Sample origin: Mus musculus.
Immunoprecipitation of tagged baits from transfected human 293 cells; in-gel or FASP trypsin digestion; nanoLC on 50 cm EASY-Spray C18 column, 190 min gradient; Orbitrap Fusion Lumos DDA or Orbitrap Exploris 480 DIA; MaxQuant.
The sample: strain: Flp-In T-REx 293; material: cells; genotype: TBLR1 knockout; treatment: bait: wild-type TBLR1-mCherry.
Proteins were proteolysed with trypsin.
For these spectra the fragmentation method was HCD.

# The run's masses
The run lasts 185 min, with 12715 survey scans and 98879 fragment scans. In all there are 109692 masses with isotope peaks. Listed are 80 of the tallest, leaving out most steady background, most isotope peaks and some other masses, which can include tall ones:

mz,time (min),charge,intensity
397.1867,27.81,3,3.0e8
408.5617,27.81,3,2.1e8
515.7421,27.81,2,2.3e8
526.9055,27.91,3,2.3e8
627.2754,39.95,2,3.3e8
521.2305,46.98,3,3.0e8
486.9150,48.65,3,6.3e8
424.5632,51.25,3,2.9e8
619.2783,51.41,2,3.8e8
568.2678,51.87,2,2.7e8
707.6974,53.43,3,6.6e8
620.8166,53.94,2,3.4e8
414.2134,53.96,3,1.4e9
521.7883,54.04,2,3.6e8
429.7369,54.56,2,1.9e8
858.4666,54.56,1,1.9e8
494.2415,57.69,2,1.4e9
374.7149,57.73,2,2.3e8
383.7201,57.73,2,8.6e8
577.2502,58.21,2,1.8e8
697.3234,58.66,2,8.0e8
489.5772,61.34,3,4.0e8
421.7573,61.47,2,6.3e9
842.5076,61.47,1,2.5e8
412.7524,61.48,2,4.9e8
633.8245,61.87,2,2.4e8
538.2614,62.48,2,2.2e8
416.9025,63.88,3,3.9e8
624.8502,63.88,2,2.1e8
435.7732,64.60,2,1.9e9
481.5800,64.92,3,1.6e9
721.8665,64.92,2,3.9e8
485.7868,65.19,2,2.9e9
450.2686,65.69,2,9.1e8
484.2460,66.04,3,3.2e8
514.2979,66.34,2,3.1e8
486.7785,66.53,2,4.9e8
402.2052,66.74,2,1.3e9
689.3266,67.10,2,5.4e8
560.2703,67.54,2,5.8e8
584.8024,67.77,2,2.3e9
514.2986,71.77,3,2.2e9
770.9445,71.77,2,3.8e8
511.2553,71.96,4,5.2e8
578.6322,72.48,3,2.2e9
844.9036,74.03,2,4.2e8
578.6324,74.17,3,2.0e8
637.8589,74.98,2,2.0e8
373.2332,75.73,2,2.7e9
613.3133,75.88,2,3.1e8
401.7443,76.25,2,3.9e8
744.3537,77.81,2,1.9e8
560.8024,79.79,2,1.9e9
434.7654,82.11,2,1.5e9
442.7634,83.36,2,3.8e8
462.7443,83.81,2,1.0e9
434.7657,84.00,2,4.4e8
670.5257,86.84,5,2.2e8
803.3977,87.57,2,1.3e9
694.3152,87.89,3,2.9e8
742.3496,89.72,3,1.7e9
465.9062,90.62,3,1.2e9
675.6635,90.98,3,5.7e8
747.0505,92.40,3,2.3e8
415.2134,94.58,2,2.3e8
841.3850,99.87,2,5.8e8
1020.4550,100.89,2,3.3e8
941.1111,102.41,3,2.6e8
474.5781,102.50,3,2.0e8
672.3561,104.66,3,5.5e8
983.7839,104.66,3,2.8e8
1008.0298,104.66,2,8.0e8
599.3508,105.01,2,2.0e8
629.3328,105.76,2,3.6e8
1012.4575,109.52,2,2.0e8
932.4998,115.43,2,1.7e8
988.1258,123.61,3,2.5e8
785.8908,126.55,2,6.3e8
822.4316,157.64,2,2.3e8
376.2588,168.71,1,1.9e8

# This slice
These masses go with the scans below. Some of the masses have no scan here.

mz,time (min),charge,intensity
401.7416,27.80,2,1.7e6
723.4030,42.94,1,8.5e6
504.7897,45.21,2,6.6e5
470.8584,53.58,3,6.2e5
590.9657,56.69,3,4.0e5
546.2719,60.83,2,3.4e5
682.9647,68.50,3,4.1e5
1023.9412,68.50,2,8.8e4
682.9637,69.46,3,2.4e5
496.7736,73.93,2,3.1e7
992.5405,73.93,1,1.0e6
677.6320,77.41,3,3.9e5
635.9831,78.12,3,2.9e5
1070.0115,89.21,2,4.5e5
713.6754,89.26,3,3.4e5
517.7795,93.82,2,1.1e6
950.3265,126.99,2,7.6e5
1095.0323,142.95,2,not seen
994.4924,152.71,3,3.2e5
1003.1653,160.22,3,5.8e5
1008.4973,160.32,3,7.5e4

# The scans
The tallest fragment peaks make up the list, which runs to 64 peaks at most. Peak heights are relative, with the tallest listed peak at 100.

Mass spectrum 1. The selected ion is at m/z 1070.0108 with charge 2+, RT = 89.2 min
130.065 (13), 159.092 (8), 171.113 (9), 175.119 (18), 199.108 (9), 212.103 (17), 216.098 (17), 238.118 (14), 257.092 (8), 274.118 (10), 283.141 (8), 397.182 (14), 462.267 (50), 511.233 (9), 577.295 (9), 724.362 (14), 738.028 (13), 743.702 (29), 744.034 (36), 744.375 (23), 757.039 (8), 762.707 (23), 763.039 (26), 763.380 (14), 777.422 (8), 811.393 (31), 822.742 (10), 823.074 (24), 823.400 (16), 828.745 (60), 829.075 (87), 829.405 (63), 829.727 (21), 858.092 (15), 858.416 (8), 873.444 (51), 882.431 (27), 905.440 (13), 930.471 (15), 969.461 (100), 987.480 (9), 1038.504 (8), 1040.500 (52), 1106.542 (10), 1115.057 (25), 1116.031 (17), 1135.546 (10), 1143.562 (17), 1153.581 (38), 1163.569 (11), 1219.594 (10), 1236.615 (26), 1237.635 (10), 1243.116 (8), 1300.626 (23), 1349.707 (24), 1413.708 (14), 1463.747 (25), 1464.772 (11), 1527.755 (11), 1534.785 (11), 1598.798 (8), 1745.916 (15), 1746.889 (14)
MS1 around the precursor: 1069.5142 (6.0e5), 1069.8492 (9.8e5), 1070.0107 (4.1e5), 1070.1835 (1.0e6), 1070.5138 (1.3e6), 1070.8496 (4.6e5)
Fragment ions:
ion	m/z
y1	175.119
y4	462.267
y5	577.295
y6	724.362
y7	811.393
y8	882.431
y9	969.461
y10	1040.500
y11	1153.581
y12	1300.626
y13	1413.708
y14	1527.755
y15	1598.798
y17++	905.440
b2	216.098
y12-CH4SO	1236.615
y13-CH4SO	1349.707
y14-CH4SO	1463.747
y15-CH4SO	1534.785
y17-CH4SO++	873.444
int(PNA)	283.141
int(NPNA)	397.182
Interpretation: TNNPNANLM[Oxidation]LASASFDSTVR (0.99)

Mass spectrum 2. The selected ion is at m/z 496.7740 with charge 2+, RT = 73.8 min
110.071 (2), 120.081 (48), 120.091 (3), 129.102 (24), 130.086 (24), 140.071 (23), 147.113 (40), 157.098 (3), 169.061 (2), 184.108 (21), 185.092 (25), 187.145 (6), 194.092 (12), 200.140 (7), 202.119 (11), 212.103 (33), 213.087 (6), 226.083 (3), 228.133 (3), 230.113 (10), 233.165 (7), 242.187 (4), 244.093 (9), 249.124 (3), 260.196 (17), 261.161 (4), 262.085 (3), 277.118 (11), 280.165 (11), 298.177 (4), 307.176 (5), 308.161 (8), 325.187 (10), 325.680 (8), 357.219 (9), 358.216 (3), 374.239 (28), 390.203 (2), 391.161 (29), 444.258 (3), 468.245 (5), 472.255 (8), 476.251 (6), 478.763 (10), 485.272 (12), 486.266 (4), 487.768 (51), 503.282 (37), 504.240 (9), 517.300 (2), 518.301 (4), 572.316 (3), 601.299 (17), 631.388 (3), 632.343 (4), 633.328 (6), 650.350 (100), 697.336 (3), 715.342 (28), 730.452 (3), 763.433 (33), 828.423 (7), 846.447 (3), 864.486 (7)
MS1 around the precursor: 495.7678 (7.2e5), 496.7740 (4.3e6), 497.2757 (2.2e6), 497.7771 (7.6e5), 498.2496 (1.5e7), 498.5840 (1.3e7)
Fragment ions:
ion	m/z
y1	147.113
y2	260.196
y3	374.239
y4	503.282
y5	650.350
y5++	325.680
y6	763.433
y7	864.486
b2	230.113
y1-H2O	129.102
y1-NH3	130.086
y2-H2O	242.187
y4-H2O	485.272
y5-H2O	632.343
y5-NH3	633.328
b2-H2O	212.103
b2-NH3	213.087
b3-H2O	325.187
b4-H2O	472.255
b5-H2O	601.299
b6-H2O	715.342
b7-H2O	828.423
a2	202.119
precursor-H2O++	487.768
int(NL-CO)	200.140
int(EN-H2O)	226.083
int(NL)	228.133
int(IF-CO)	233.165
int(EN)	244.093
int(FE-CO)	249.124
int(IF)	261.161
int(FE)	277.118
int(IFE)	390.203
int(FEN)	391.161
Imm-F	120.081
Interpretation: QTIFENLK (0.99)

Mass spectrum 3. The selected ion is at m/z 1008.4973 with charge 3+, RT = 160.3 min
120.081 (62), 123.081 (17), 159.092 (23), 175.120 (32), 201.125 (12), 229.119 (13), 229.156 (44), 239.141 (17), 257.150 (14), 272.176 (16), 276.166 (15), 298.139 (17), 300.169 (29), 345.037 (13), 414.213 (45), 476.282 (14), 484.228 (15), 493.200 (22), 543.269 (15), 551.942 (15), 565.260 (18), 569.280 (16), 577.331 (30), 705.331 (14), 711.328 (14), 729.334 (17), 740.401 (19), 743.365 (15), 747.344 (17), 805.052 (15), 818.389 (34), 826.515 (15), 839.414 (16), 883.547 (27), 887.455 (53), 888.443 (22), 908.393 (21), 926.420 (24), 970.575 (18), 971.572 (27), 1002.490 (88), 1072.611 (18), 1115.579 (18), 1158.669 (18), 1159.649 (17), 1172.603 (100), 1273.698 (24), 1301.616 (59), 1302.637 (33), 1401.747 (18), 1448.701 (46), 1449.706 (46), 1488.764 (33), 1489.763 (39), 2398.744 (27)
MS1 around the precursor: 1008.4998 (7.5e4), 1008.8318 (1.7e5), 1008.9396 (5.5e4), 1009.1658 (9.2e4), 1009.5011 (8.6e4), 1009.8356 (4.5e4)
Fragment ions:
ion	m/z
y1	175.120
y2	276.166
y4	476.282
y5	577.331
y6	740.401
y7	887.455
y8	1002.490
y9	1115.579
y10	1172.603
y11	1301.616
y12	1448.701
b2	257.150
b7	747.344
b8	818.389
b2-H2O	239.141
b7-H2O	729.334
a2	229.156
int(LS)	201.125
int(ID)	229.119
Imm-F	120.081
y12 isotope	1449.706
Interpretation: [Acetyl]-TLSSSTQASLEIDSLFEGIDFYTSITR (0.85)

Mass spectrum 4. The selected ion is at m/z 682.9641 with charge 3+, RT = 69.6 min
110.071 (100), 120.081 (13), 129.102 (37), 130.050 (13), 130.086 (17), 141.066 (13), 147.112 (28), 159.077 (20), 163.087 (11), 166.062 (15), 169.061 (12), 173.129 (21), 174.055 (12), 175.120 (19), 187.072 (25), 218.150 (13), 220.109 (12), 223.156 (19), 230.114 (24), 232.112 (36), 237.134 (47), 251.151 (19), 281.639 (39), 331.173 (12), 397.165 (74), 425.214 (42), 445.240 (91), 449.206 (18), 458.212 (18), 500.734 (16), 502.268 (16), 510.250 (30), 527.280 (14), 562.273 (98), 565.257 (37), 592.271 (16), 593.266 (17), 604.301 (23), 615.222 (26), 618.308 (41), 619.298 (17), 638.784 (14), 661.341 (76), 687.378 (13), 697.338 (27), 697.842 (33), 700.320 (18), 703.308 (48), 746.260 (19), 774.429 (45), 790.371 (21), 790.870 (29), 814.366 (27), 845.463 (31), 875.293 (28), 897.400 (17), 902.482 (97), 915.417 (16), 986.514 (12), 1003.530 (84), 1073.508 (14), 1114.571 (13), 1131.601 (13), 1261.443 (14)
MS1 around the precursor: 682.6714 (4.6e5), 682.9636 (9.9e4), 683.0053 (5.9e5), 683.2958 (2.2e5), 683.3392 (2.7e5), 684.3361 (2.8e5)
Fragment ions:
ion	m/z
y1	147.112
y4	445.240
y10	1073.508
b5	615.222
b6	746.260
b7	875.293
b11	1261.443
y1-H2O	129.102
y1-NH3	130.086
Imm-H	110.071
Interpretation: NHTDM[Oxidation]MEVDGDVEIPSNK (0.80); alternatively NHTDMM[Oxidation]EVDGDVEIPSNK (0.10)
The site of the modification is ambiguous.

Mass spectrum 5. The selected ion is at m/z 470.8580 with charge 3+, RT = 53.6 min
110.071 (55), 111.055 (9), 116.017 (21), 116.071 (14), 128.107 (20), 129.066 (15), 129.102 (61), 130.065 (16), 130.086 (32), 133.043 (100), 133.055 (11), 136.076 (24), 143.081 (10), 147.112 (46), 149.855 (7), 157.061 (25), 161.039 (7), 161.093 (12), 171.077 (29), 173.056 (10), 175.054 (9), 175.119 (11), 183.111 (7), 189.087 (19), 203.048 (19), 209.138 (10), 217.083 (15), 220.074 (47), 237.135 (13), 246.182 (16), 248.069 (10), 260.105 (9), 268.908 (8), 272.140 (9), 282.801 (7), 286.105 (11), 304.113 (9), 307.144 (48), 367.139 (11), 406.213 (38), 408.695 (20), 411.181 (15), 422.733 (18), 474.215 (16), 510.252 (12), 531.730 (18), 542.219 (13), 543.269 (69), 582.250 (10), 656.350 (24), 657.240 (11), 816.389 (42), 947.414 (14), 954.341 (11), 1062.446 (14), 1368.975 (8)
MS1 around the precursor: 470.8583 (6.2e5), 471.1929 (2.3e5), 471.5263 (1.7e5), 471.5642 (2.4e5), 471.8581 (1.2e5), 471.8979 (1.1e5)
Fragment ions:
ion	m/z
y1	147.112
y2	307.144
y3	406.213
y4	543.269
y4++	272.140
y5	656.350
y6	816.389
y6++	408.695
y7	947.414
y7++	474.215
y8	1062.446
y8++	531.730
y9++	582.250
b2	248.069
y1-H2O	129.102
y1-NH3	130.086
a1	133.043
a2	220.074
int(ST-CO)	161.093
int(ST-H2O)	171.077
int(ST)	189.087
int(HV-CO)	209.138
int(TD)	217.083
int(HV)	237.135
int(VC[Carbamidomethyl])	260.105
int(STD-H2O)	286.105
int(STD)	304.113
int(C[Carbamidomethyl]IH)	411.181
int(C[Carbamidomethyl]IHV)	510.252
int(MC[Carbamidomethyl]IH)	542.219
Imm-H	110.071
Interpretation: C[Carbamidomethyl]STDMC[Carbamidomethyl]IHVC[Carbamidomethyl]K (0.99)

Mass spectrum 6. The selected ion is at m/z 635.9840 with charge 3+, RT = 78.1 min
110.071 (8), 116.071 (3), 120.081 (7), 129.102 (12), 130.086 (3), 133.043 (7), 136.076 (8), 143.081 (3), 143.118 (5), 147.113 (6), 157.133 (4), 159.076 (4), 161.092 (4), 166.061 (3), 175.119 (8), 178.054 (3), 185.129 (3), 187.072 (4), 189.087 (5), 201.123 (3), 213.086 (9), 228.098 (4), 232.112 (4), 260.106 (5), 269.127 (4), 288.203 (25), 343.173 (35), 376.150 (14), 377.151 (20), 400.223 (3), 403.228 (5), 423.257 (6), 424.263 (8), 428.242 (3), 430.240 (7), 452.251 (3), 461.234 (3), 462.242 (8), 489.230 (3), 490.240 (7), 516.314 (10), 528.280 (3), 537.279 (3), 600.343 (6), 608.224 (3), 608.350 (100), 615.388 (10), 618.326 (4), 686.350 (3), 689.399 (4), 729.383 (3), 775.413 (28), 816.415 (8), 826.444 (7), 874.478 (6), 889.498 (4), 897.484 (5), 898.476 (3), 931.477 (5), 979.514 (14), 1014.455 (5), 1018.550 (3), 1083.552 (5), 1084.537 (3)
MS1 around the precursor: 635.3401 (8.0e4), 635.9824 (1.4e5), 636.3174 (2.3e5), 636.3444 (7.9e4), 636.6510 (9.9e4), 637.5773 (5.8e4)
Fragment ions:
ion	m/z
y1	175.119
y2	288.203
y3	403.228
y4	516.314
y5	615.388
y6	775.413
y7	874.478
y9	1018.550
b4	400.223
b6	528.280
b8	686.350
b12-H2O	1014.455
Imm-C(cam)	133.043
Interpretation: GDKVGASASDGSVC[Carbamidomethyl]VLDLR (0.99)

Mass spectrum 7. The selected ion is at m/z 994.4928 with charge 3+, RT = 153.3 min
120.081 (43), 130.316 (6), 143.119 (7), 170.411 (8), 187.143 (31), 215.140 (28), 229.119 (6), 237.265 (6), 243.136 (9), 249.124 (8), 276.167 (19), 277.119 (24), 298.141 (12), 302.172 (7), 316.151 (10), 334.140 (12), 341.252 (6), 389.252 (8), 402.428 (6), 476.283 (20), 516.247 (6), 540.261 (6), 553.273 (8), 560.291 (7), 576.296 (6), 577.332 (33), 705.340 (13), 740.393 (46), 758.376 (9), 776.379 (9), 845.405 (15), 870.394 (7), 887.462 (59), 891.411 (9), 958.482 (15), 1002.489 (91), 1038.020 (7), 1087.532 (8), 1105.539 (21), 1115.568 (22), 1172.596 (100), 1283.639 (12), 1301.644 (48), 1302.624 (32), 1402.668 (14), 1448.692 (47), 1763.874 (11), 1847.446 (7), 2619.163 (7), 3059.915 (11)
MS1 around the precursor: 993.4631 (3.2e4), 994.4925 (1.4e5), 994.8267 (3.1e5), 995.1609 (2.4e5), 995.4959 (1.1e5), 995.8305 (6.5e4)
Relative to scan 3, the neutral mass is about 42.01 Da lighter. Recurring here: scan 3's y4, y5, y6, y7, y8, y9, y10 and y11. Moved by the same mass: that scan's b2 to 215.140, b7 to 705.340, b8 to 776.379.
Fragment ions:
ion	m/z
y2	276.167
y3	389.252
y4	476.283
y5	577.332
y6	740.393
y7	887.462
y8	1002.489
y9	1115.568
y10	1172.596
y11	1301.644
b2	215.140
b3	302.172
b7	705.340
b8	776.379
b11	1105.539
y11-H2O	1283.639
b8-H2O	758.376
b9-H2O	845.405
b10-H2O	958.482
b11-H2O	1087.532
b14-H2O	1402.668
a2	187.143
int(ID)	229.119
int(LE)	243.136
int(FE-CO)	249.124
int(FE)	277.119
int(IDS-H2O)	298.141
int(IDS)	316.151
int(FEG)	334.140
Imm-F	120.081
Interpretation: TLSSSTQASLEIDSLFEGIDFYTSITR (0.99)

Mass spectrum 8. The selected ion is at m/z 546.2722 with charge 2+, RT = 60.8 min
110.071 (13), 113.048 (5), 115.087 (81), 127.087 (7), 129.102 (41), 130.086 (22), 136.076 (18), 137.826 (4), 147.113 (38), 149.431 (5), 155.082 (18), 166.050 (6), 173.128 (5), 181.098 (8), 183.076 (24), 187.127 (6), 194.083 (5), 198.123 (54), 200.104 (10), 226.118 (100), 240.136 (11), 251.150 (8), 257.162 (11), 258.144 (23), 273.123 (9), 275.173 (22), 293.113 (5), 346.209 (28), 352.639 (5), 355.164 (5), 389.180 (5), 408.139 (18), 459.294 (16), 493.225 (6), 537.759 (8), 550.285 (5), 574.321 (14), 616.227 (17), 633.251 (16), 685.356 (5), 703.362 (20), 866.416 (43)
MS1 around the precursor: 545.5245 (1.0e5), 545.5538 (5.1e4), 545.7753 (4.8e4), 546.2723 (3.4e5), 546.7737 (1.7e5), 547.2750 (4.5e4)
Fragment ions:
ion	m/z
y1	147.113
y2	275.173
y3	346.209
y4	459.294
y5	574.321
y6	703.362
y7	866.416
b2	226.118
b3	389.180
b5	633.251
y1-H2O	129.102
y1-NH3	130.086
y2-H2O	257.162
y2-NH3	258.144
y6-H2O	685.356
b5-NH3	616.227
a2	198.123
precursor-NH3++	537.759
int(AQ)	200.104
int(YE)	293.113
int(YED)	408.139
Imm-Y	136.076
Interpretation: [Delta:H(2)C(2)]-AQYEDIAQK (0.90)

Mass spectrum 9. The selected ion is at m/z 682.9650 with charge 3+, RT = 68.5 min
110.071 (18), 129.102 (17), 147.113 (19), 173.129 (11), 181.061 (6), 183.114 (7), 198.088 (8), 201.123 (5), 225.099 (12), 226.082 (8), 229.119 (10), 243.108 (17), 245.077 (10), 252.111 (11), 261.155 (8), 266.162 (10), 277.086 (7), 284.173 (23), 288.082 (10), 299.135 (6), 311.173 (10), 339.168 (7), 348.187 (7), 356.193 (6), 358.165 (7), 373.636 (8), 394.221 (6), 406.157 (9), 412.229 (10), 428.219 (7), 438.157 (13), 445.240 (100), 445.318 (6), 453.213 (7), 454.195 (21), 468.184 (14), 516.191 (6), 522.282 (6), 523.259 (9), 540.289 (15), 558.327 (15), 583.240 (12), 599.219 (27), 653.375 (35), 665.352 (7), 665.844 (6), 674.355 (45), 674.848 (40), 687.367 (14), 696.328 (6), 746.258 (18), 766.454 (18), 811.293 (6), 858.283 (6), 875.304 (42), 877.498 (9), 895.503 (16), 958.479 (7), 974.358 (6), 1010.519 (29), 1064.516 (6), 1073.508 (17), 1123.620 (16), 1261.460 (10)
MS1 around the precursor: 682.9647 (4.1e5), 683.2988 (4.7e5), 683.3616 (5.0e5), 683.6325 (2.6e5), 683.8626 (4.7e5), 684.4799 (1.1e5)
Fragment ions:
ion	m/z
y1	147.113
y2	261.155
y3	348.187
y4	445.240
y5	558.327
y6	687.367
y9	958.479
y10	1073.508
b2	252.111
b4	468.184
b5	599.219
b6	746.258
b6++	373.636
b7	875.304
b7++	438.157
b8	974.358
b11	1261.460
y1-H2O	129.102
y4-NH3	428.219
b4-NH3++	226.082
b7-NH3	858.283
int(EV-CO)	201.123
int(EV)	229.119
int(M[Oxidation]E)	277.086
int(DGD)	288.082
int(PSN)	299.135
Imm-H	110.071
Interpretation: NHTDMM[Oxidation]EVDGDVEIPSNK (0.85); alternatively NHTDM[Oxidation]MEVDGDVEIPSNK (0.10)
The site of the modification is ambiguous.

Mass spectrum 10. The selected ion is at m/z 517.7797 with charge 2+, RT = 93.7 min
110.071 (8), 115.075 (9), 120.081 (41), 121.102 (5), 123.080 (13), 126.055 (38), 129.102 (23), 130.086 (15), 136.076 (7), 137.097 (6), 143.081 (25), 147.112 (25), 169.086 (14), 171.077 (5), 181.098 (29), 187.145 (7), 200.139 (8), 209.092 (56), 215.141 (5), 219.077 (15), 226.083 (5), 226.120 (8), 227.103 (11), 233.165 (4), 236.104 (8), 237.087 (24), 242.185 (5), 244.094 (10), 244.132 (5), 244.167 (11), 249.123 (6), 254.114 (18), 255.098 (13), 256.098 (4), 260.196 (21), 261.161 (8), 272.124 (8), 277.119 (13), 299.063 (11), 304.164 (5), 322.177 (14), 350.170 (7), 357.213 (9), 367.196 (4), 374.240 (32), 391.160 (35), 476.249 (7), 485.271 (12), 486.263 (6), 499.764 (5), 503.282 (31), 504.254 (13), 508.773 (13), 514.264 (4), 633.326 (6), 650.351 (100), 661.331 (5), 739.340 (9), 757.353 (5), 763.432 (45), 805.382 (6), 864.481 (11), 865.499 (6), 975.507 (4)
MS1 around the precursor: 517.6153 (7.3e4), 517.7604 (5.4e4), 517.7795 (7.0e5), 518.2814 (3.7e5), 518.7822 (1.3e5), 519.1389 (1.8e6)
Against scan 2, the neutral mass is about 42.01 Da heavier. Shared peaks include that scan's y1, y2, y3, y4, y5, y6 and y7. Shifted by that mass: that scan's b2 to 272.124.
Fragment ions:
ion	m/z
y1	147.112
y2	260.196
y3	374.240
y4	503.282
y5	650.351
y6	763.432
y7	864.481
b1	171.077
b2	272.124
y1-H2O	129.102
y1-NH3	130.086
y2-H2O	242.185
y4-H2O	485.271
y5-NH3	633.326
b2-H2O	254.114
b2-NH3	255.098
b3-H2O	367.196
b4-H2O	514.264
b6-H2O	757.353
a1	143.081
a2	244.132
a3	357.213
precursor-H2O++	508.773
int(TI-CO)	187.145
int(TI)	215.141
int(EN-H2O)	226.083
int(IF-CO)	233.165
int(EN)	244.094
int(FE-CO)	249.123
int(IF)	261.161
int(FE)	277.119
int(FEN)	391.160
Imm-F	120.081
Interpretation: [Acetyl]-QTIFENLK (0.90)

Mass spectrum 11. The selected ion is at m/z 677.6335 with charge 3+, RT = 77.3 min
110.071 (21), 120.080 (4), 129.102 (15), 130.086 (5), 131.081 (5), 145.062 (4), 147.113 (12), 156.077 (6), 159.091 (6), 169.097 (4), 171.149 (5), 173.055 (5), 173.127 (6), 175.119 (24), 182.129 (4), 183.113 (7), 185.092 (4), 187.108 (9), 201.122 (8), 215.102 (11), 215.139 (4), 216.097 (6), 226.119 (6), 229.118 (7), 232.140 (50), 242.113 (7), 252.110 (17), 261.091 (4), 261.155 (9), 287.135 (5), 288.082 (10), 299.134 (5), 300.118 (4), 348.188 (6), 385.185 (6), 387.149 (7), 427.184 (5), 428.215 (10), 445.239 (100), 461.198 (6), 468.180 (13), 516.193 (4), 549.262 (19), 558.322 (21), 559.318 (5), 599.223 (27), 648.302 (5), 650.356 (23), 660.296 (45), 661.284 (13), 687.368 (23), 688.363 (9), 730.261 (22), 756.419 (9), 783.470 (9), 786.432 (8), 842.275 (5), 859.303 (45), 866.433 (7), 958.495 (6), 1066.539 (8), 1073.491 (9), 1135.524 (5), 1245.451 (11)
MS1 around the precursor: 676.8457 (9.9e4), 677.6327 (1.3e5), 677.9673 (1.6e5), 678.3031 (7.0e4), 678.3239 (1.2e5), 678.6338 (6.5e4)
Compared with scan 9, this peptide measures about 15.99 Da lighter. Recurring here: scan 9's y1, y2, y3, y4, y5, y6, y9 and y10. Shifted by that mass: scan 9's b6 to 730.261, b7 to 859.303, b11 to 1245.451.
Fragment ions:
ion	m/z
y1	147.113
y2	261.155
y2++	131.081
y3	348.188
y4	445.239
y5	558.322
y6	687.368
y7	786.432
y9	958.495
y10	1073.491
b2	252.110
b4	468.180
b5	599.223
b5++	300.118
b6	730.261
b7	859.303
b11	1245.451
y1-H2O	129.102
y1-NH3	130.086
y4-NH3	428.215
b7-NH3	842.275
int(DG-CO)	145.062
int(DG)	173.055
int(PS)	185.092
int(VD-CO)	187.108
int(EV-CO)	201.122
int(VD)	215.102
int(EV)	229.118
int(ME)	261.091
int(DGD)	288.082
int(PSN)	299.134
int(VDGD)	387.149
Imm-H	110.071
Interpretation: NHTDMMEVDGDVEIPSNK (0.99)

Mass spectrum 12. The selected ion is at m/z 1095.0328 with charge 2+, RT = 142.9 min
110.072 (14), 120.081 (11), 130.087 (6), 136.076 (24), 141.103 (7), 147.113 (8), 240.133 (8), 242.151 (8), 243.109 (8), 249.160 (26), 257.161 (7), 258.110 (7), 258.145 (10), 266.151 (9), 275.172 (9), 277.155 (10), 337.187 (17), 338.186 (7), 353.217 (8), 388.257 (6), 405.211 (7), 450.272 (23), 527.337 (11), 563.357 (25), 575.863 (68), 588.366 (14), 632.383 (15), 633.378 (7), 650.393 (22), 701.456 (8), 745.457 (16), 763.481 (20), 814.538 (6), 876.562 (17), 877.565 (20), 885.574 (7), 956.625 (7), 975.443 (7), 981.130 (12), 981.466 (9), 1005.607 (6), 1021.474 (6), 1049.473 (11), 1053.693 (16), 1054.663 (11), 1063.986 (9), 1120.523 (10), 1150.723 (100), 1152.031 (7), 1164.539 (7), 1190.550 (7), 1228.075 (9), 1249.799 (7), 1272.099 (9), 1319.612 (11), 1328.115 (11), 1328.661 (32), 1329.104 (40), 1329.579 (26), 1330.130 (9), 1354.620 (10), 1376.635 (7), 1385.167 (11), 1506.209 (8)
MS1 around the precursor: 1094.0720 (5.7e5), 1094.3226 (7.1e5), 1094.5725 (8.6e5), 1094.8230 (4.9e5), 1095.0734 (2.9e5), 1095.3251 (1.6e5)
Fragment ions:
ion	m/z
y1	147.113
y2	275.172
b3	240.133
b4	353.217
y1-NH3	130.087
y2-H2O	257.161
y2-NH3	258.145
y8-NH3	981.466
a2	141.103
Imm-Y	136.076
Interpretation: [Delta:H(2)C(2)]-AAALEAMKDYTKAM[Oxidation]DVYQK (0.25); alternatively [Delta:H(2)C(2)]-AAALEAM[Oxidation]KDYTKAMDVYQK (0.10)
The site of the modification is ambiguous.

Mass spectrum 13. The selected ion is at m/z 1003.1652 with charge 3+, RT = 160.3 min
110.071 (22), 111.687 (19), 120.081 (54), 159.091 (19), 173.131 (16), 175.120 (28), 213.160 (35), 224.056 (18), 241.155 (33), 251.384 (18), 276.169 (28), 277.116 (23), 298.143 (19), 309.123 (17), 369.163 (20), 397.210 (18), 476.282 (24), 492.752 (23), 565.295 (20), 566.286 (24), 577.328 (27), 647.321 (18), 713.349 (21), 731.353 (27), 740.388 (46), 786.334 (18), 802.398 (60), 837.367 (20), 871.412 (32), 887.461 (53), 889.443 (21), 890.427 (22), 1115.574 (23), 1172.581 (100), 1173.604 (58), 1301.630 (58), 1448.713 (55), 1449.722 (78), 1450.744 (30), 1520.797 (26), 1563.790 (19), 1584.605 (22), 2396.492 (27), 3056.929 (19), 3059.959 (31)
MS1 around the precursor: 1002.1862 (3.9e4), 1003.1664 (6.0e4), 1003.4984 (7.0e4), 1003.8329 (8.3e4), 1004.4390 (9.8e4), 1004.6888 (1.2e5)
Compared with scan 7, this peptide measures about 26.02 Da heavier. The peaks in common include that scan's y2, y4, y5, y6, y7, y9, y10 and y11. Moved by the same mass: that scan's b2 to 241.155, b7 to 731.353, b8 to 802.398.
Fragment ions:
ion	m/z
y1	175.120
y2	276.169
y4	476.282
y5	577.328
y6	740.388
y7	887.461
y9	1115.574
y10	1172.581
y11	1301.630
y12	1448.713
b2	241.155
b7	731.353
b8	802.398
b9	889.443
y8-H2O++	492.752
b4-H2O	397.210
b7-H2O	713.349
b9-H2O	871.412
a2	213.160
int(FE)	277.116
Imm-F	120.081
y12 isotope	1449.722
Interpretation: [Delta:H(2)C(2)]-TLSSSTQASLEIDSLFEGIDFYTSITR (0.80)

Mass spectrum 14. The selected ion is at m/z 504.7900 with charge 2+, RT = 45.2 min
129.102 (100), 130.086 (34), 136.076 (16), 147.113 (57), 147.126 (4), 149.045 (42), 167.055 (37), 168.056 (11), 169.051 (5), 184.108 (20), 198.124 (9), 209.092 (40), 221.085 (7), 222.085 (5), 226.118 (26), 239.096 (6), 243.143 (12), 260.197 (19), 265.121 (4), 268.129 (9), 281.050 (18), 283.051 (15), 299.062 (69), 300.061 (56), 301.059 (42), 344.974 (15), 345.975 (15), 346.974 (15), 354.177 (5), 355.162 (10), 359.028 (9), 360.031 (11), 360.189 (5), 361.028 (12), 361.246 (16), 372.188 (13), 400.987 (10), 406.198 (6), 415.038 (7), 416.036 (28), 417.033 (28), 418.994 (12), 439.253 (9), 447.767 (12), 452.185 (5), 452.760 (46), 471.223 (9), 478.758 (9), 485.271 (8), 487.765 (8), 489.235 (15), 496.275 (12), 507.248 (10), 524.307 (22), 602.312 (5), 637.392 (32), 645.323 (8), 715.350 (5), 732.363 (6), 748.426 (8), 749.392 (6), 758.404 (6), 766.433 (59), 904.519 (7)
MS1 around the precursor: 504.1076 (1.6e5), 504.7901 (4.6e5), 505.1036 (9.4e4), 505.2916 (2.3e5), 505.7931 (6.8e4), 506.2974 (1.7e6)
Fragment ions:
ion	m/z
y1	147.113
y2	260.197
y3	361.246
y4	524.307
y5	637.392
y6	766.433
y7++	447.767
b2	243.143
b3	372.188
b4	485.271
b6	749.392
y1-H2O	129.102
y1-NH3	130.086
y6-H2O	748.426
y7-NH3++	439.253
b2-NH3	226.118
b3-H2O	354.177
b3-NH3	355.162
b6-NH3	732.363
precursor-NH3++	496.275
int(EIY)	406.198
int(EIYT)	507.248
Imm-Y	136.076
Interpretation: NKEIYTIK (0.99)

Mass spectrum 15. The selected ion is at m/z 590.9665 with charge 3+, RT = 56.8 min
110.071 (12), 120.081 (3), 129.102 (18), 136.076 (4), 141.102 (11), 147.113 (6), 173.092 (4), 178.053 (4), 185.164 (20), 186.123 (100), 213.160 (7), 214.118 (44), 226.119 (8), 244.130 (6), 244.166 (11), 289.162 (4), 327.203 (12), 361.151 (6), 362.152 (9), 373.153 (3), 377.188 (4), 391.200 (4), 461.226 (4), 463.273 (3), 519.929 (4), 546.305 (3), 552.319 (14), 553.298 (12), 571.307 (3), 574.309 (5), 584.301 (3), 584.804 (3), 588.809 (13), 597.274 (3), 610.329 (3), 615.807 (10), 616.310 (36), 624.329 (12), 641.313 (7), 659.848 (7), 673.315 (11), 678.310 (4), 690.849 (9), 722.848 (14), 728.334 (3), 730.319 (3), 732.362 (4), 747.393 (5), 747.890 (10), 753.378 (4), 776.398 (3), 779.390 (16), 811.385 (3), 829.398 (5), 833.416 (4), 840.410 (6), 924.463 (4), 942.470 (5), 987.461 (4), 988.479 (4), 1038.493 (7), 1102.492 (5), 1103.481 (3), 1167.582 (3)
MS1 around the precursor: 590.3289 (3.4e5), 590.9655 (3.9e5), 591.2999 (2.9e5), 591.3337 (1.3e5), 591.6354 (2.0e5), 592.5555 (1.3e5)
Fragment ions:
ion	m/z
y1	147.113
y2	244.166
y3	391.200
y5	616.310
y6	753.378
y6++	377.188
y7	840.410
y8	987.461
y9	1102.492
y10++	615.807
y11++	673.315
y12++	722.848
y13++	779.390
y13+++	519.929
b2	214.118
b3	327.203
b12++	690.849
y1-H2O	129.102
y11-CH4SO++	641.313
y13-CH4SO++	747.393
a2	186.123
int(VI-CO)	185.164
int(VI)	213.160
int(PQ)	226.119
int(DK)	244.130
int(PQM[Oxidation])	373.153
Imm-H	110.071
Imm-F	120.081
Interpretation: [Carbamidomethyl]-GVIVDKDFSHPQM[Oxidation]PK (0.70)

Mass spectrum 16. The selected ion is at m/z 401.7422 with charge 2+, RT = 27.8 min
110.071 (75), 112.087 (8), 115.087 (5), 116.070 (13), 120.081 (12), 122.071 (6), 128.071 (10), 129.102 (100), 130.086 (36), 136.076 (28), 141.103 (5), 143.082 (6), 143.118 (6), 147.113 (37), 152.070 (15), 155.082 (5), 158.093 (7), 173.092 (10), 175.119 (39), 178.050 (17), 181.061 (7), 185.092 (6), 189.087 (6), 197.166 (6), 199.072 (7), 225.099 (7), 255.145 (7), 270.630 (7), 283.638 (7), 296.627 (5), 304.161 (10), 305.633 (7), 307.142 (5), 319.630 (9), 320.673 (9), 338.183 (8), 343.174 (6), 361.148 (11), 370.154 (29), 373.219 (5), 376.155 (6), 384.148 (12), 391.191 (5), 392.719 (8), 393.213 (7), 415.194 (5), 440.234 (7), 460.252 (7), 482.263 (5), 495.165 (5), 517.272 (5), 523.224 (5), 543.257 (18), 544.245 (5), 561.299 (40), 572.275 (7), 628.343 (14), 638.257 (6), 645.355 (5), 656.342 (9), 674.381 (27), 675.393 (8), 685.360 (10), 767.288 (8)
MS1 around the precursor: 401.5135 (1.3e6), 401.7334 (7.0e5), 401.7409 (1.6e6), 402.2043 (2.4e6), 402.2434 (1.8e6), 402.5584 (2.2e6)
Fragment ions:
ion	m/z
y1	175.119
y3	373.219
y4	460.252
y5	561.299
y6	674.381
y1-NH3	158.093
y2-NH3	255.145
Imm-R-NH3	112.087
Interpretation: KLTSTPR (0.98)

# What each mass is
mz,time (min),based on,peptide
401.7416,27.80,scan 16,KLTSTPR
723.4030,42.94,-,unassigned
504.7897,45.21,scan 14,NKEIYTIK
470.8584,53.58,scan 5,C[Carbamidomethyl]STDMC[Carbamidomethyl]IHVC[Carbamidomethyl]K
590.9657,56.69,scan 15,[Carbamidomethyl]-GVIVDKDFSHPQM[Oxidation]PK (uncertain)
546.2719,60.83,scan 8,[Delta:H(2)C(2)]-AQYEDIAQK
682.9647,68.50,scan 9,NHTDMM[Oxidation]EVDGDVEIPSNK (site uncertain)
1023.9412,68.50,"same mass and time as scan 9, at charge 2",NHTDMM[Oxidation]EVDGDVEIPSNK (site uncertain)
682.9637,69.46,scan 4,NHTDM[Oxidation]MEVDGDVEIPSNK (site uncertain)
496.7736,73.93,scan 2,QTIFENLK
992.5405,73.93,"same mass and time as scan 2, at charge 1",QTIFENLK
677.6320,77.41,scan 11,NHTDMMEVDGDVEIPSNK
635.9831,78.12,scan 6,GDKVGASASDGSVC[Carbamidomethyl]VLDLR
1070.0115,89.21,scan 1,TNNPNANLM[Oxidation]LASASFDSTVR
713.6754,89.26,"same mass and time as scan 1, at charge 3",TNNPNANLM[Oxidation]LASASFDSTVR
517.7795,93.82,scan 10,[Acetyl]-QTIFENLK
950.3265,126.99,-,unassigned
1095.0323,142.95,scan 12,[Delta:H(2)C(2)]-AAALEAMKDYTKAM[Oxidation]DVYQK (only a guess)
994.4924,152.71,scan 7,TLSSSTQASLEIDSLFEGIDFYTSITR
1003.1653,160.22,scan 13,[Delta:H(2)C(2)]-TLSSSTQASLEIDSLFEGIDFYTSITR (uncertain)
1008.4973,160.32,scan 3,[Acetyl]-TLSSSTQASLEIDSLFEGIDFYTSITR